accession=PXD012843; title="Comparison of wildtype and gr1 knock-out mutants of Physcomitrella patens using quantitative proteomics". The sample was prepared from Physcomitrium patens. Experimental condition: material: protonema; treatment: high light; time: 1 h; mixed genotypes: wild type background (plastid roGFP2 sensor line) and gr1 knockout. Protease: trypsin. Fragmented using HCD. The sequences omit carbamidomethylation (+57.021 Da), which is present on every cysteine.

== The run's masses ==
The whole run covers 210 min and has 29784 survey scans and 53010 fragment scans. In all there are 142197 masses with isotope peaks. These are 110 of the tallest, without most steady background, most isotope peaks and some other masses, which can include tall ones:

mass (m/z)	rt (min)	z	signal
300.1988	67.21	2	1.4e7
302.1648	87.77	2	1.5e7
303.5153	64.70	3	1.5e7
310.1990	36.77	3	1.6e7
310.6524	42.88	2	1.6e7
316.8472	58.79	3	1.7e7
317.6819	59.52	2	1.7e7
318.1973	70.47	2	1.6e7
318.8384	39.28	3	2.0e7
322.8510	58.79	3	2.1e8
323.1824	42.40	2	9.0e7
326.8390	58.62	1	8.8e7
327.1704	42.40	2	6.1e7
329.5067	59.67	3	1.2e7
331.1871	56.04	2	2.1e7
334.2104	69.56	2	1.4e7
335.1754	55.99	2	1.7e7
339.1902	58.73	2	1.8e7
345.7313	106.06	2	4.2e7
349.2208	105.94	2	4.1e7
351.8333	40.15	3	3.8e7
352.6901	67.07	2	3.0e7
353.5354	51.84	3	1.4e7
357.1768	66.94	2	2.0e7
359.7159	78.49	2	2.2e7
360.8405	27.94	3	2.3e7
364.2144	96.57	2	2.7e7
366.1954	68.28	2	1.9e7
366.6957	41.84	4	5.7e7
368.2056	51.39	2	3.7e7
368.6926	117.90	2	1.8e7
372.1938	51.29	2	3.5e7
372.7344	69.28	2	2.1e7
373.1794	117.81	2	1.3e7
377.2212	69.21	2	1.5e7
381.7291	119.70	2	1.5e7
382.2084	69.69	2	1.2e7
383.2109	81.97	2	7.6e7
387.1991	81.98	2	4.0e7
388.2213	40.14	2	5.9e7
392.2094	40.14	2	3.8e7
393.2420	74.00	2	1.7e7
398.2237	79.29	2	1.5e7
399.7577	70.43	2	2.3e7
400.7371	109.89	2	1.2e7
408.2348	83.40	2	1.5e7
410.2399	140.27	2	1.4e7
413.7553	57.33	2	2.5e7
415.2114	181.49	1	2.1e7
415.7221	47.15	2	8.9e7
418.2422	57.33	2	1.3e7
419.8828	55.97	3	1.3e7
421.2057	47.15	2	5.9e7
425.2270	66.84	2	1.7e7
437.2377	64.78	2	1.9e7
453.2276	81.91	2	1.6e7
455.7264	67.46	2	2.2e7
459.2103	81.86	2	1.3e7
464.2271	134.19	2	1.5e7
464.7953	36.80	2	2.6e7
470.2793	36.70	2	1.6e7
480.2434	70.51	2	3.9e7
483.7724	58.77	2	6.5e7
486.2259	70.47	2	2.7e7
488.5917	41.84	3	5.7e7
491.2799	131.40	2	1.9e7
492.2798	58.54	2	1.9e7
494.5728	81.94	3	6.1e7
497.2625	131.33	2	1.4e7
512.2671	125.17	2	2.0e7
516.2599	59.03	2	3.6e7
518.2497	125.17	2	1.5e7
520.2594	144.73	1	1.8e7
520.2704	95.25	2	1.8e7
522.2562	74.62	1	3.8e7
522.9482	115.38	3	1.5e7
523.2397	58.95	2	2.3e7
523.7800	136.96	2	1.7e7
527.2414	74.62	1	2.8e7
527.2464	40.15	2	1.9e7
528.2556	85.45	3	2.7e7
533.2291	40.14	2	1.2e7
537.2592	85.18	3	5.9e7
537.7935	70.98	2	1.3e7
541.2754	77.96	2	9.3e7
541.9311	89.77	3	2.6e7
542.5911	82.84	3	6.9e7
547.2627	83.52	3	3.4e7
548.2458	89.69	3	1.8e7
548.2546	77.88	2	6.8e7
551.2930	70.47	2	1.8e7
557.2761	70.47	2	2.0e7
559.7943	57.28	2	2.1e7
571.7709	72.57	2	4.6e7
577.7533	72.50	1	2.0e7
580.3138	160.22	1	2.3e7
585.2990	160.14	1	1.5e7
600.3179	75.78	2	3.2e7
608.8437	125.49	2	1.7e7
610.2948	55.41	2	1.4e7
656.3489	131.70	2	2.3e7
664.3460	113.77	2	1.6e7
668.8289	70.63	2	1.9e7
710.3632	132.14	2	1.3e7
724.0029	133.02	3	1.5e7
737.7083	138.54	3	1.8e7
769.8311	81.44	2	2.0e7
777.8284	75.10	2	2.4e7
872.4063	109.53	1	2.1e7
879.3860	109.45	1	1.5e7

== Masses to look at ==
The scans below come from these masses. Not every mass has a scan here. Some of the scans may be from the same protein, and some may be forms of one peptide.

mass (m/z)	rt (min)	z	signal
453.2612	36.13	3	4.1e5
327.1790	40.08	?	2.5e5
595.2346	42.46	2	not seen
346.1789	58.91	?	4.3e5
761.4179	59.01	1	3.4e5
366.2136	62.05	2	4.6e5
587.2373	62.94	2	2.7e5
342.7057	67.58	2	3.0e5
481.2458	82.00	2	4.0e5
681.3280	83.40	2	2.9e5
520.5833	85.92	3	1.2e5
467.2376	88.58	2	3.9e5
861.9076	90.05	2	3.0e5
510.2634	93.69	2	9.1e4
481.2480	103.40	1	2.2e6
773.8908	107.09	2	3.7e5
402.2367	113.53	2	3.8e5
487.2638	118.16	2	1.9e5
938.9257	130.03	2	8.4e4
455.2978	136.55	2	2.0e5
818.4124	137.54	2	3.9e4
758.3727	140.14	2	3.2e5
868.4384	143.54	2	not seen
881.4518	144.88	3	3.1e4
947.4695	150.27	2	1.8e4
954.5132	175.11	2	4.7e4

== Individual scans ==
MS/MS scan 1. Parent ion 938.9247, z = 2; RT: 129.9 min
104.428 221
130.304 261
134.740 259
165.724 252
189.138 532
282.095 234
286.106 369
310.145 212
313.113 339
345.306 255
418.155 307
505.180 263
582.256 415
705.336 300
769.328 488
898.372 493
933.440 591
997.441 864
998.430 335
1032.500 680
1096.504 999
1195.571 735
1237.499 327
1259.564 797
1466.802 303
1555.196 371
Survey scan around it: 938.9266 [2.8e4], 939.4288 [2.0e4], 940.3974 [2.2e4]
First choice: SSENSLYVVEGM(+15.99)QFDR (prob. 90%)
From: a variant or close relative of RuBisCO large subunit-binding protein subunit beta, chloroplastic (LOC112278348, A9TNZ2)
Marked peaks: b3-H2O at 286.11 | b4 at 418.16 | b5 at 505.18 | y6 at 769.33 | y7 at 898.37 | y8-CH4SO at 933.44 | y8 at 997.44 | y9-CH4SO at 1032.50 | y9 at 1096.50 | y10-CH4SO at 1195.57 | y10 at 1259.56

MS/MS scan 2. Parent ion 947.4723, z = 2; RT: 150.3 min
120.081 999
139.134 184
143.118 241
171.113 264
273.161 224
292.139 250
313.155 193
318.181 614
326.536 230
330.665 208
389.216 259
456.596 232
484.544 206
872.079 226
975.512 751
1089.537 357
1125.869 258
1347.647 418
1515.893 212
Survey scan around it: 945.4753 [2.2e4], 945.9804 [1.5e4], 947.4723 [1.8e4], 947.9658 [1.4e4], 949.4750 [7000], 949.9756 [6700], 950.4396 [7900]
First choice: GIFAGTEENPEFLNEVK (prob. 90%)
From: Rhodanese domain-containing protein (LOC112292707, A0A2K1JBZ1)
Marked peaks: imm(F) at 120.08 | a2 at 143.12 | b2 at 171.11 | b3 at 318.18 | b4 at 389.22 | y8 at 975.51 | y9 at 1089.54 | y11 at 1347.65

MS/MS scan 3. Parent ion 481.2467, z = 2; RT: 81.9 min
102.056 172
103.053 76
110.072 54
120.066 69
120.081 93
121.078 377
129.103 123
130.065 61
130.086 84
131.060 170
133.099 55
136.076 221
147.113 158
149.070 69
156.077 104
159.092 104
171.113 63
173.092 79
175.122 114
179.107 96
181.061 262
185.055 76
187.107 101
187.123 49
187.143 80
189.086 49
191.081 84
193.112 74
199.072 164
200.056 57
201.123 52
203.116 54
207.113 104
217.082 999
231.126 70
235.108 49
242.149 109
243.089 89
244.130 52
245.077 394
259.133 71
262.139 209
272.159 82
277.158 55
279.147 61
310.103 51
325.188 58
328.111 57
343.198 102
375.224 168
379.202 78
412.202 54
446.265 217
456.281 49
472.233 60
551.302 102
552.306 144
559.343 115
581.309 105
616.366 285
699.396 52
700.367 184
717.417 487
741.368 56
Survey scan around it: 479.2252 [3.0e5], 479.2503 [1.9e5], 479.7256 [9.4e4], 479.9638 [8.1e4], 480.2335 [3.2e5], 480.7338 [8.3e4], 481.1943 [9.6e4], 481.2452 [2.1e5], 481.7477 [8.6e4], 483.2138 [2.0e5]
First choice: DETGLALDK (prob. 99%)
From: a variant or close relative of RuBisCO large subunit-binding protein subunit beta, chloroplastic (LOC112278348, A9TNZ2)
Marked peaks: imm(E) at 102.06 | y1-H2O at 129.10 | y1-NH3 at 130.09 | y1 at 147.11 | GL internal at 171.11 | a2 at 217.08 | GLA internal at 242.15 | y2-H2O at 244.13 | b2 at 245.08 | y2 at 262.14 | TGL internal at 272.16 | b3-H2O at 328.11 | TGLA internal at 343.20 | y3 at 375.22 | y4 at 446.27 | y5 at 559.34 | y6 at 616.37 | y7 at 717.42

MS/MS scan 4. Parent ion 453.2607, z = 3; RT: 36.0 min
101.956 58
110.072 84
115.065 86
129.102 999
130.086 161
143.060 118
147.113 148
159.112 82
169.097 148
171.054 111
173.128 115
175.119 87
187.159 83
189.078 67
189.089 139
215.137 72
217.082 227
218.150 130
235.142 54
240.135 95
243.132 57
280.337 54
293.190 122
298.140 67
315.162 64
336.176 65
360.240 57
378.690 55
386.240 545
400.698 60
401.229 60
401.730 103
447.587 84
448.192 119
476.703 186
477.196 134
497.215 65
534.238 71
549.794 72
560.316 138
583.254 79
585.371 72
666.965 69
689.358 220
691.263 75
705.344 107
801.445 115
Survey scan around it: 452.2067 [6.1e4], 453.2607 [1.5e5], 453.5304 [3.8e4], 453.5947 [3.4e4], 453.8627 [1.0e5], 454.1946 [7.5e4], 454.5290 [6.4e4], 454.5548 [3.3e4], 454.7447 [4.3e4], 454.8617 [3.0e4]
First choice: KLESVTDAKPAAK (prob. 90%)
From: Cytochrome b5 heme-binding domain-containing protein (LOC112274689, A0A7I4CBJ3)
Marked peaks: y1-H2O at 129.10 | y1-NH3 at 130.09 | y1 at 147.11 | y2 at 218.15 | PAA internal at 240.14 | y6++ at 293.19 | b7-NH3++ at 378.69 | y4 at 386.24 | y8++ at 401.23 | p-NH3+++ at 447.59 | y11-H2O++ at 549.79 | y6 at 585.37 | y8 at 801.45

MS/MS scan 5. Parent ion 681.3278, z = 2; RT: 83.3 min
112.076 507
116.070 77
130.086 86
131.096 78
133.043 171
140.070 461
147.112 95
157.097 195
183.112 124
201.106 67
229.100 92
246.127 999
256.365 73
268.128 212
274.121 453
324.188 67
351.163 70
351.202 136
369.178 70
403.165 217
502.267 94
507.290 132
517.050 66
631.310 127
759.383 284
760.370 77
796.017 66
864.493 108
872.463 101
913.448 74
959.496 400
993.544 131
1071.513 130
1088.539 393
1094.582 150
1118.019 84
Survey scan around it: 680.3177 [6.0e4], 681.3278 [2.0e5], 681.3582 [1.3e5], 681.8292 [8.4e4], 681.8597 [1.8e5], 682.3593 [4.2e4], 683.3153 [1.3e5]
First choice: CLESLQENVNR (prob. 99%)
From: 60S ribosomal protein L13 (PHYPA_001207, A0A2K1L9U4)
Marked peaks: a1 at 133.04 | a2 at 246.13 | b2 at 274.12 | b3 at 403.17 | y4 at 502.27 | y5 at 631.31 | y6 at 759.38 | y7 at 872.46 | y8 at 959.50 | y9-NH3 at 1071.51 | y9 at 1088.54

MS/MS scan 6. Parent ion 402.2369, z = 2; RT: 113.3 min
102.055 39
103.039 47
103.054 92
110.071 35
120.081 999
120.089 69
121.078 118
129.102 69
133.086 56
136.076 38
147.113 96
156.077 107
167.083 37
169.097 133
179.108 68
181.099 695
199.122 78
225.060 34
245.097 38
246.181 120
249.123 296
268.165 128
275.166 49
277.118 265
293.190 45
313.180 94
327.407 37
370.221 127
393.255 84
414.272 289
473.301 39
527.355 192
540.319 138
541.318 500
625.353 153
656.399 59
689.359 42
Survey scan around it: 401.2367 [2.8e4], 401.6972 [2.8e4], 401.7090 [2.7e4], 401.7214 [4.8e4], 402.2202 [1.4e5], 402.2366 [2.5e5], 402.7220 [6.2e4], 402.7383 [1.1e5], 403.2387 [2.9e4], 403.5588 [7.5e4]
First choice: FEIPAVK (prob. 98%)
From: a variant or close relative of Large ribosomal subunit protein uL5c (PHYPA_002810, A0A2K1L1W3)
Marked peaks: imm(E) at 102.06 | imm(F) at 120.08 | y1-H2O at 129.10 | y1 at 147.11 | PA internal at 169.10 | y2 at 246.18 | a2 at 249.12 | PAV internal at 268.17 | b2 at 277.12 | y4 at 414.27 | y5 at 527.36 | y6 at 656.40

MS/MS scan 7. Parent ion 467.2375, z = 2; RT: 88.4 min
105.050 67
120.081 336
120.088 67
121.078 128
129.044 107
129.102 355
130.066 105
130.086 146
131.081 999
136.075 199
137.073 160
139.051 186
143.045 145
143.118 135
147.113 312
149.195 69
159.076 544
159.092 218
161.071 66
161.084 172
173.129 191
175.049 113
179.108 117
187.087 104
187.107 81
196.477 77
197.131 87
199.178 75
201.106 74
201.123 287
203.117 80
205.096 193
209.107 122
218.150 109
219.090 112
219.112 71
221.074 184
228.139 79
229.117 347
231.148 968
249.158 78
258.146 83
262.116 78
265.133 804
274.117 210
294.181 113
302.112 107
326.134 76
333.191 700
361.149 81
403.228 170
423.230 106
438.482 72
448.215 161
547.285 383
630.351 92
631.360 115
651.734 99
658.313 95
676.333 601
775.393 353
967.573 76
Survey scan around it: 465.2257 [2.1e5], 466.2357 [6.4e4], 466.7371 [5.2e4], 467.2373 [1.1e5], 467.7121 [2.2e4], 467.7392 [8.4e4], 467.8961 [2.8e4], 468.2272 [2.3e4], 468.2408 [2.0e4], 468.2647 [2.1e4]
First choice: SAVEVDWK (prob. 99%)
From: Rhodanese domain-containing protein (LOC112292707, A0A2K1JBZ1)
Marked peaks: y1-H2O at 129.10 | y1-NH3 at 130.09 | a2 at 131.08 | y1 at 147.11 | b2 at 159.08 | imm(W) at 159.09 | b3 at 258.15 | y2 at 333.19 | y3 at 448.22 | y4 at 547.29 | y5-H2O at 658.31 | y5 at 676.33 | y6 at 775.39

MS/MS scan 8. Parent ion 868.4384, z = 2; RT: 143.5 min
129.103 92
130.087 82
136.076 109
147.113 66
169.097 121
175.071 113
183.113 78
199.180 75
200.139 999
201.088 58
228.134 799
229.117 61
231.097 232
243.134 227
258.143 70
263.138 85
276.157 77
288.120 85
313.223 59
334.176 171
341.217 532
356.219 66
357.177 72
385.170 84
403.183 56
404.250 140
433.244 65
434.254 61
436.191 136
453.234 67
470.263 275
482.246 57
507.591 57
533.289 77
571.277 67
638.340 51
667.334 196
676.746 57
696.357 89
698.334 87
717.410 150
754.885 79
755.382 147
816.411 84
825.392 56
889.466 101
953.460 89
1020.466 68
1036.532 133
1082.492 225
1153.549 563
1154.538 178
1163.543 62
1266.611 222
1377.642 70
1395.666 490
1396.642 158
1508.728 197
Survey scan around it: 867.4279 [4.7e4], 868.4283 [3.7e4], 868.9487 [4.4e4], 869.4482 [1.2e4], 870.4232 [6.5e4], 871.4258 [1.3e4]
First choice: NLIEIAEQEYEKEK (prob. 99%)
From: RuBisCO large subunit-binding protein subunit beta, chloroplastic (LOC112278348, A9TNZ2)
Marked peaks: y1-H2O at 129.10 | y1-NH3 at 130.09 | imm(Y) at 136.08 | y1 at 147.11 | a2 at 200.14 | AE internal at 201.09 | b2 at 228.13 | IE internal at 243.13 | y2-H2O at 258.14 | y2 at 276.16 | a3 at 313.22 | b3 at 341.22 | LIE internal at 356.22 | y3 at 404.25 | b4-NH3 at 453.23 | b4 at 470.26 | y4 at 533.29 | y5 at 696.36 | y11++ at 698.33 | y12++ at 754.89 | y6 at 825.39 | y7 at 953.46 | y8 at 1082.49 | y9 at 1153.55 | y10 at 1266.61 | y11-H2O at 1377.64 | y11 at 1395.67 | y12 at 1508.73
Another precursor seems to contribute: SSLDPAEFGDPTSAITK (2+, m/z 868.42): b2 at 175.07 | b4 at 403.18 | y7 at 717.41 | y9 at 889.47 | y10 at 1036.53

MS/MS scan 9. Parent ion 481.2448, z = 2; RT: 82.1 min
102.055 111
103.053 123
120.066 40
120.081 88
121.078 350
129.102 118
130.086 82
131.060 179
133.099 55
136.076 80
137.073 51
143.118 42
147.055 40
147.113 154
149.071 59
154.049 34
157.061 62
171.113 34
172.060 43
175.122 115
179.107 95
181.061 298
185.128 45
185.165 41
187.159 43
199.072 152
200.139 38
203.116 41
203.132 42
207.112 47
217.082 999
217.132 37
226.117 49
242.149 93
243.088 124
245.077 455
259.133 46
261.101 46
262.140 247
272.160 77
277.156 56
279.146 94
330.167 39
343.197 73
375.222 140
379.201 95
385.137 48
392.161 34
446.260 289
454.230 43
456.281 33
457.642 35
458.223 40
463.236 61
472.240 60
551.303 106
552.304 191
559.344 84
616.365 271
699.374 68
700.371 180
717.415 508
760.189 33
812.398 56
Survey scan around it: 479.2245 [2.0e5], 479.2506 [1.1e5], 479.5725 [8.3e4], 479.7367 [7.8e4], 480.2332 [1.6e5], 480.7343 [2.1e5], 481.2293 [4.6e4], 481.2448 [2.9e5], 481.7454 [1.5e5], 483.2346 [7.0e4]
Same precursor as scan 3 and at about the same time. The peaks in common include that scan's b2, y1, y2, y3, y4, y5, y6 and y7.
First choice: DETGLALDK (prob. 99%)
From: a variant or close relative of RuBisCO large subunit-binding protein subunit beta, chloroplastic (LOC112278348, A9TNZ2)
Marked peaks: imm(E) at 102.06 | y1-H2O at 129.10 | y1-NH3 at 130.09 | GL-CO internal at 143.12 | y1 at 147.11 | GL internal at 171.11 | LA internal at 185.13 | a2 at 217.08 | GLA internal at 242.15 | b2 at 245.08 | y2 at 262.14 | TGL internal at 272.16 | TGLA internal at 343.20 | y3 at 375.22 | b4-H2O at 385.14 | y4 at 446.26 | p-H2O++ at 472.24 | y5 at 559.34 | y6 at 616.37 | y7 at 717.42

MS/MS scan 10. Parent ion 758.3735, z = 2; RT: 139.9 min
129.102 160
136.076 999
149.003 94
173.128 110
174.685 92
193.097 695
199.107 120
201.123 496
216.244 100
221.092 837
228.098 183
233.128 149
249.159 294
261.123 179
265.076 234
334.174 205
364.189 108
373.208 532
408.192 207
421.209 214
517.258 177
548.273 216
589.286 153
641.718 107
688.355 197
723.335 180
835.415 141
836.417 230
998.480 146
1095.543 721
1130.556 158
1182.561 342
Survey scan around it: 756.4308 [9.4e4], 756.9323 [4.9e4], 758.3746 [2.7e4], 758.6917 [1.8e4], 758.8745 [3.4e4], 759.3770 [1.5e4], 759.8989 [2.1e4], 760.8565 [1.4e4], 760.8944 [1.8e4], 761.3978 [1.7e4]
First choice: GYISPYFVTDPEK (prob. 99%)
From: RuBisCO large subunit-binding protein subunit beta, chloroplastic (LOC112278348, A9TNZ2)
Marked peaks: y1-H2O at 129.10 | imm(Y) at 136.08 | IS-CO internal at 173.13 | a2 at 193.10 | IS internal at 201.12 | b2 at 221.09 | PY-CO internal at 233.13 | PY internal at 261.12 | b3 at 334.17 | YIS internal at 364.19 | y3 at 373.21 | PYF internal at 408.19 | b4 at 421.21 | y9++ at 548.27 | y5 at 589.29 | y6 at 688.36 | PYFVTD internal at 723.34 | y7 at 835.42 | y8 at 998.48 | y9 at 1095.54 | y10 at 1182.56

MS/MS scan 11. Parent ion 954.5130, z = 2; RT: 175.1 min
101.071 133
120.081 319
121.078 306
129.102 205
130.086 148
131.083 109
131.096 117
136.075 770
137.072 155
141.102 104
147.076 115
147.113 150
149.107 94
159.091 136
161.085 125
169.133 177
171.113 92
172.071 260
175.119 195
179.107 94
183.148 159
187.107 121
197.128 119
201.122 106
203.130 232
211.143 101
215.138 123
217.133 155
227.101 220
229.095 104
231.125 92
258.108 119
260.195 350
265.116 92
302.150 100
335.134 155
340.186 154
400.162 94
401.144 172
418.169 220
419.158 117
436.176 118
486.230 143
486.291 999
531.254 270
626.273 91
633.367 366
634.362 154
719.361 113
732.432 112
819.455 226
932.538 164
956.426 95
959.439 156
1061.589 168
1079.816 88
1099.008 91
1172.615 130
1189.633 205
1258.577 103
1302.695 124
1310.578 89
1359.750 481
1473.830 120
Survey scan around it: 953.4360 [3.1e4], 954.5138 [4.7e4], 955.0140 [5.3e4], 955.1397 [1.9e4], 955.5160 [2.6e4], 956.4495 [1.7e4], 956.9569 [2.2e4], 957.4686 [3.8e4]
First choice: GNYTLGLQEISVFPEIK (prob. 99%)
From: Large ribosomal subunit protein uL5c (PHYPA_002810, A0A2K1L1W3)
Marked peaks: imm(Q) at 101.07 | imm(F) at 120.08 | y1-H2O at 129.10 | y1-NH3 at 130.09 | imm(Y) at 136.08 | y1 at 147.11 | LG internal at 171.11 | b2 at 172.07 | SV internal at 187.11 | TL-H2O internal at 197.13 | IS internal at 201.12 | TL internal at 215.14 | PE internal at 227.10 | QE internal at 258.11 | y2 at 260.20 | YT internal at 265.12 | b3 at 335.13 | PEI internal at 340.19 | b4-H2O at 418.17 | b4-NH3 at 419.16 | b4 at 436.18 | y4 at 486.29 | b5-H2O at 531.25 | y5 at 633.37 | b7 at 719.36 | y6 at 732.43 | y7 at 819.46 | y8 at 932.54 | b9-NH3 at 959.44 | y9 at 1061.59 | y10-NH3 at 1172.62 | y10 at 1189.63 | y12 at 1359.75

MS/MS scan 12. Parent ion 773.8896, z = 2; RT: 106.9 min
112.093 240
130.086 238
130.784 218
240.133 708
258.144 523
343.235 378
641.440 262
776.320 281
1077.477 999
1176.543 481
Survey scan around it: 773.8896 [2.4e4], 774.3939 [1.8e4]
First choice: VSAIVSTLDNDEQR (prob. 90%)
From: a variant or close relative of RuBisCO large subunit-binding protein subunit beta, chloroplastic (LOC112278348, A9TNZ2)
Marked peaks: b3-H2O at 240.13 | b3 at 258.14 | y6 at 776.32 | y9 at 1077.48 | y10 at 1176.54

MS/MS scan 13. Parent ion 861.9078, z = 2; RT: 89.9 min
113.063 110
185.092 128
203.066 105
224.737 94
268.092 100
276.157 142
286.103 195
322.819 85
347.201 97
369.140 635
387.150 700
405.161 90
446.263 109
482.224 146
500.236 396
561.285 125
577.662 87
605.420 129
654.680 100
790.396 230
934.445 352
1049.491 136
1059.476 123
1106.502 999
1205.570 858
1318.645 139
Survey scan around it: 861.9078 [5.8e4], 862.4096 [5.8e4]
First choice: DSTTIVGDGSTQDAVEK (prob. 99%)
From: RuBisCO large subunit-binding protein subunit beta, chloroplastic (LOC112278348, A9TNZ2)
Marked peaks: b2 at 203.07 | y2 at 276.16 | b3-H2O at 286.10 | b4-H2O at 387.15 | b4 at 405.16 | y4 at 446.26 | b5-H2O at 500.24 | y5 at 561.29 | y7 at 790.40 | y9 at 934.45 | y10 at 1049.49 | y11 at 1106.50 | y12 at 1205.57 | y13 at 1318.65

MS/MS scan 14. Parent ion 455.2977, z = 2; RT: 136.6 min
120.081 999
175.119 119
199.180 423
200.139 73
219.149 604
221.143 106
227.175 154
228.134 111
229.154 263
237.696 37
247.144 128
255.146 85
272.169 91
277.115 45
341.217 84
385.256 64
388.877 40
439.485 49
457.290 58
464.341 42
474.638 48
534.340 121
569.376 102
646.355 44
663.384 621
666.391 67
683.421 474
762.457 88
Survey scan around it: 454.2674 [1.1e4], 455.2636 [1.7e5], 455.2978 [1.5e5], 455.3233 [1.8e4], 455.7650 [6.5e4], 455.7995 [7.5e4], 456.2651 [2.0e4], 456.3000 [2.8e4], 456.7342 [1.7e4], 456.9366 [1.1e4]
First choice: LLNLALPR (prob. 99%)
From: Large ribosomal subunit protein uL5c (PHYPA_002810, A0A2K1L1W3)
Marked peaks: y1 at 175.12 | a2 at 199.18 | b2 at 227.18 | y2-NH3 at 255.15 | y2 at 272.17 | b3 at 341.22 | y3 at 385.26 | y5 at 569.38 | y6-NH3 at 666.39 | y6 at 683.42

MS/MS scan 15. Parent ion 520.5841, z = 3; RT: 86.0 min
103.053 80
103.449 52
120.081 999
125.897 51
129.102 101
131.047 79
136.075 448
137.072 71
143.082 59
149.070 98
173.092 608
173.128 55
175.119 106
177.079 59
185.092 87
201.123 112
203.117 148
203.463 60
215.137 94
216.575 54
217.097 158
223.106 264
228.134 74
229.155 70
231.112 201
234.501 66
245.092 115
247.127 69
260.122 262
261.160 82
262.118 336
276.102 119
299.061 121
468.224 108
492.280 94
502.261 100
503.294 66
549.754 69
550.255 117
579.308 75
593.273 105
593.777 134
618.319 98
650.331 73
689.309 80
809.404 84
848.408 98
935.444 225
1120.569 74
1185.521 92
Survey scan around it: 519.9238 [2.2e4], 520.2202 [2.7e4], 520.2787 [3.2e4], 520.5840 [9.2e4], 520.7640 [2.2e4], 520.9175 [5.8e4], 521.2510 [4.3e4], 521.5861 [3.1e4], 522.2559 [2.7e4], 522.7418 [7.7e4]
First choice: FNLSYSTEDEAKR (prob. 99%)
From: threonine--tRNA ligase (LOC112273352, A9U0D5)
Marked peaks: imm(F) at 120.08 | imm(Y) at 136.08 | LS-CO internal at 173.13 | y1 at 175.12 | LS internal at 201.12 | NL internal at 228.13 | b2-NH3 at 245.09 | b2 at 262.12 | y8++ at 468.22 | y4 at 503.29 | y9++ at 549.75 | y10++ at 593.27 | y10++ isotope at 593.78 | y5 at 618.32 | y7 at 848.41 | y8 at 935.44 | y10 at 1185.52

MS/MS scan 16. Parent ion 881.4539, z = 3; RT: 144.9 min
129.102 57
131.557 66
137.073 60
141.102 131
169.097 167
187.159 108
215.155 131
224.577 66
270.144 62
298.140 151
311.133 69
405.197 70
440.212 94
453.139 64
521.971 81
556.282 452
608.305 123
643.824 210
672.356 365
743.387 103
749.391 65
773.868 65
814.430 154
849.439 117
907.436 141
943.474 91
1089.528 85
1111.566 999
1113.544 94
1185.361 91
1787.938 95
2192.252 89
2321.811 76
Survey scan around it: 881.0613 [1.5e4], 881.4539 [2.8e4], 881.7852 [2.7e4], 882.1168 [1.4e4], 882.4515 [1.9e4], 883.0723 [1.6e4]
First choice: LGVSASSFASPAGTAAGVPAEAAPAVEEK (prob. 90%)
From: a variant or close relative of Ribosomal protein L7/L12 C-terminal domain-containing protein (LOC112277694, A0A7I4ERS9)
Marked peaks: y1-H2O at 129.10 | PA-CO internal at 141.10 | PA internal at 169.10 | PAE internal at 298.14 | y3 at 405.20 | PAEAA internal at 440.21 | y11++ at 556.28 | y6 at 672.36 | y7 at 743.39 | b8 at 749.39 | y8 at 814.43 | b10 at 907.44 | y9 at 943.47 | y11 at 1111.57

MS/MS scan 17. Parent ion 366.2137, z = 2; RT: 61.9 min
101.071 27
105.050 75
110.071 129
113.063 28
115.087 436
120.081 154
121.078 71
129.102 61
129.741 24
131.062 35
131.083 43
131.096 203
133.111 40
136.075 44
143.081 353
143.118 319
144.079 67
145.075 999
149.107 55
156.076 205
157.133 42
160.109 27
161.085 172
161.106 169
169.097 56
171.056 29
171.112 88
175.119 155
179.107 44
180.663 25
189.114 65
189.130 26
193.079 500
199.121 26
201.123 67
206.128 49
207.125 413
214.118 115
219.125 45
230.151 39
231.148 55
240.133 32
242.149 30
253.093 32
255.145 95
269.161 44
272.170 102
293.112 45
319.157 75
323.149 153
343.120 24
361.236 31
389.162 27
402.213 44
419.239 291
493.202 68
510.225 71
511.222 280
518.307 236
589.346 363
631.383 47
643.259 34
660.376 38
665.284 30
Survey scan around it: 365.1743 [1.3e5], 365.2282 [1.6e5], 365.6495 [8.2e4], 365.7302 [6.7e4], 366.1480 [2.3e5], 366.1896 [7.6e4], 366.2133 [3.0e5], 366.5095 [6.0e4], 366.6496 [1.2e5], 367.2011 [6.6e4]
First choice: AAAVFPR (prob. 99%)
From: 60S ribosomal protein L13 (PHYPA_001207, A0A2K1L9U4)
Marked peaks: a2 at 115.09 | imm(F) at 120.08 | b2 at 143.08 | y1 at 175.12 | b3 at 214.12 | AAV internal at 242.15 | y2-NH3 at 255.15 | y2 at 272.17 | y3-NH3 at 402.21 | y3 at 419.24 | y4 at 518.31 | y5 at 589.35 | y6 at 660.38

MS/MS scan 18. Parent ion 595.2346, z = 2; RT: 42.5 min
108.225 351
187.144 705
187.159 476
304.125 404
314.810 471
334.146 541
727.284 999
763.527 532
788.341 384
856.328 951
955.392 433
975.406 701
First choice: M(+15.99)SVEYDNCR (prob. 90%)
From: a variant or close relative of RuBisCO large subunit-binding protein subunit beta, chloroplastic (LOC112278348, A9TNZ2)
Marked peaks: b3 at 334.15 | y5 at 727.28 | y6 at 856.33 | y7 at 955.39

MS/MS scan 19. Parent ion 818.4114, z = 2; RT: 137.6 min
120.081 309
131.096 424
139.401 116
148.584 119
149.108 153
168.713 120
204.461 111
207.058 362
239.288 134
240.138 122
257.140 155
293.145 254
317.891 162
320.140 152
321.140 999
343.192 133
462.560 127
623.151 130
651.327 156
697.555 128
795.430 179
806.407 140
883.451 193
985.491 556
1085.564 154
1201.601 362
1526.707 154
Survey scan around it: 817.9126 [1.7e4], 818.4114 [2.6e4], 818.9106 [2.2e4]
First choice: none found

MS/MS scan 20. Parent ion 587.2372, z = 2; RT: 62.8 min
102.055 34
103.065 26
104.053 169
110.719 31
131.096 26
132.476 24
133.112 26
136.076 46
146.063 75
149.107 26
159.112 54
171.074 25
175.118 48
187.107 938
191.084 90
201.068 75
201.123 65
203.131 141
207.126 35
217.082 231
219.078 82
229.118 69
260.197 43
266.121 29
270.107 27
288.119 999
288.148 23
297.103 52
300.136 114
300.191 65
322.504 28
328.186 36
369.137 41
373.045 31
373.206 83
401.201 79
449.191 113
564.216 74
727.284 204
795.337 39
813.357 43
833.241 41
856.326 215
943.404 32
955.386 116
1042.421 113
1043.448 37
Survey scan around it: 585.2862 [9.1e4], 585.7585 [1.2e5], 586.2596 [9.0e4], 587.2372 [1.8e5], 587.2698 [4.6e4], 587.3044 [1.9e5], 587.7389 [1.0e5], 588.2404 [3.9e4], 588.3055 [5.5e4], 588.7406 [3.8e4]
Relative to scan 18, this peptide measures about 15.99 Da lighter. Shared peaks include that scan's y5, y6 and y7.
First choice: MSVEYDNCR (prob. 99%)
From: a variant or close relative of RuBisCO large subunit-binding protein subunit beta, chloroplastic (LOC112278348, A9TNZ2)
Marked peaks: imm(E) at 102.06 | imm(M) at 104.05 | imm(Y) at 136.08 | y1 at 175.12 | a2 at 191.08 | b2-H2O at 201.07 | b2 at 219.08 | b3-H2O at 300.14 | y3 at 449.19 | y4 at 564.22 | y5 at 727.28 | y6 at 856.33 | y7 at 955.39 | y8 at 1042.42

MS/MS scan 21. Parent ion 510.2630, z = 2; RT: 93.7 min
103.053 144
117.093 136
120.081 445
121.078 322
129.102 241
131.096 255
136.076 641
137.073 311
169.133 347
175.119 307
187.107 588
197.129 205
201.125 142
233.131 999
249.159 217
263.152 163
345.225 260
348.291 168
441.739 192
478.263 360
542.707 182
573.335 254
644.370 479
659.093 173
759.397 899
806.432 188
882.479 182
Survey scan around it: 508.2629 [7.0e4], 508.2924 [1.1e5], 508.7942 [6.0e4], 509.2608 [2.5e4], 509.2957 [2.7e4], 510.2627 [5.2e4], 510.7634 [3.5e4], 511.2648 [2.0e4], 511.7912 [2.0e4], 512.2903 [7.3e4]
First choice: M(+15.99)IDAIDAVR (prob. 99%)
From: Chorismate synthase (LOC112289302, A9RTV8)
Marked peaks: y1 at 175.12 | b2-CH4SO at 197.13 | a2 at 233.13 | y3 at 345.23 | p-CH4SO++ at 478.26 | y5 at 573.34 | y6 at 644.37 | y7 at 759.40

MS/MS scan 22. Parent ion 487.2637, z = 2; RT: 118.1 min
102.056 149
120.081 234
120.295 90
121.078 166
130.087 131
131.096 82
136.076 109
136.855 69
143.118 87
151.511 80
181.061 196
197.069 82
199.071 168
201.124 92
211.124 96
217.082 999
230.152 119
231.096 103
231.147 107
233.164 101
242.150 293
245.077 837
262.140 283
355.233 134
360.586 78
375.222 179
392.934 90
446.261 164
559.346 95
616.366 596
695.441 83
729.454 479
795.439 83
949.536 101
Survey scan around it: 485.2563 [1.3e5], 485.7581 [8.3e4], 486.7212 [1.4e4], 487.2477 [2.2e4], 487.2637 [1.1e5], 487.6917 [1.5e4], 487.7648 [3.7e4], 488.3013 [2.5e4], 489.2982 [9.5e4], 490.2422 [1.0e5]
First choice: DEIGLALDK (prob. 99%)
From: a variant or close relative of RuBisCO large subunit-binding protein subunit beta, chloroplastic (LOC112278348, A9TNZ2)
Marked peaks: imm(E) at 102.06 | y1-NH3 at 130.09 | a2 at 217.08 | GLA internal at 242.15 | b2 at 245.08 | y2 at 262.14 | IGLA internal at 355.23 | y3 at 375.22 | y4 at 446.26 | y5 at 559.35 | y6 at 616.37 | y7 at 729.45

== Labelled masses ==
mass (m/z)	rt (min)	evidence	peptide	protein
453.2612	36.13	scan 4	KLESVTDAKPAAK	Cytochrome b5 heme-binding domain-containing protein (A0A7I4CBJ3)
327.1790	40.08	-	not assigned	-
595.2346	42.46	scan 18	M(+15.99)SVEYDNCR	a variant or close relative of RuBisCO large subunit-binding protein subunit beta, chloroplastic (A9TNZ2)
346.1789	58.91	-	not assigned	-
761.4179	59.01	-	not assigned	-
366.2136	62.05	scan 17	AAAVFPR	60S ribosomal protein L13 (A0A2K1L9U4)
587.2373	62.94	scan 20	MSVEYDNCR	a variant or close relative of RuBisCO large subunit-binding protein subunit beta, chloroplastic (A9TNZ2)
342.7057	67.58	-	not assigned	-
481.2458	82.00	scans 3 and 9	DETGLALDK	a variant or close relative of RuBisCO large subunit-binding protein subunit beta, chloroplastic (A9TNZ2)
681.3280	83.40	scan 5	CLESLQENVNR	60S ribosomal protein L13 (A0A2K1L9U4)
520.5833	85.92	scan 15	FNLSYSTEDEAKR	threonine--tRNA ligase (A9U0D5)
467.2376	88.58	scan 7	SAVEVDWK	Rhodanese domain-containing protein (A0A2K1JBZ1)
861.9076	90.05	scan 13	DSTTIVGDGSTQDAVEK	RuBisCO large subunit-binding protein subunit beta, chloroplastic (A9TNZ2)
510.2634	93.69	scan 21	M(+15.99)IDAIDAVR	Chorismate synthase (A9RTV8)
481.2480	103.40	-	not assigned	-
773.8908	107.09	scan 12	VSAIVSTLDNDEQR	a variant or close relative of RuBisCO large subunit-binding protein subunit beta, chloroplastic (A9TNZ2)
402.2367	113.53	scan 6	FEIPAVK	a variant or close relative of Large ribosomal subunit protein uL5c (A0A2K1L1W3)
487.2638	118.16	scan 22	DEIGLALDK	a variant or close relative of RuBisCO large subunit-binding protein subunit beta, chloroplastic (A9TNZ2)
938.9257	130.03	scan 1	SSENSLYVVEGM(+15.99)QFDR	a variant or close relative of RuBisCO large subunit-binding protein subunit beta, chloroplastic (A9TNZ2)
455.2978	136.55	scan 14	LLNLALPR	Large ribosomal subunit protein uL5c (A0A2K1L1W3)
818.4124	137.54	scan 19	not assigned	-
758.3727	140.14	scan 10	GYISPYFVTDPEK	RuBisCO large subunit-binding protein subunit beta, chloroplastic (A9TNZ2)
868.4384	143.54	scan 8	NLIEIAEQEYEKEK	RuBisCO large subunit-binding protein subunit beta, chloroplastic (A9TNZ2)
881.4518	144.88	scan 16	LGVSASSFASPAGTAAGVPAEAAPAVEEK	a variant or close relative of Ribosomal protein L7/L12 C-terminal domain-containing protein (A0A7I4ERS9)
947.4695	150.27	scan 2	GIFAGTEENPEFLNEVK	Rhodanese domain-containing protein (A0A2K1JBZ1)
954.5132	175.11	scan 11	GNYTLGLQEISVFPEIK	Large ribosomal subunit protein uL5c (A0A2K1L1W3)

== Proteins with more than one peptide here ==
- Scans 1, 3, 8, 9, 10, 12, 13, 18, 20 and 22: 8 peptides of RuBisCO large subunit-binding protein subunit beta, chloroplastic (LOC112278348, A9TNZ2) or of its close relatives.
- Scans 2 and 7: 2 peptides of Rhodanese domain-containing protein (LOC112292707, A0A2K1JBZ1). These scans cover residues 70-77 and 151-167 of its 241 residues.
- Scans 5 and 17: 2 peptides of 60S ribosomal protein L13 (PHYPA_001207, A0A2K1L9U4). These scans cover residues 116-122 and 179-189 of its 281 residues.
- Scans 6, 11 and 14: 3 peptides of Large ribosomal subunit protein uL5c (PHYPA_002810, A0A2K1L1W3) or of its close relatives.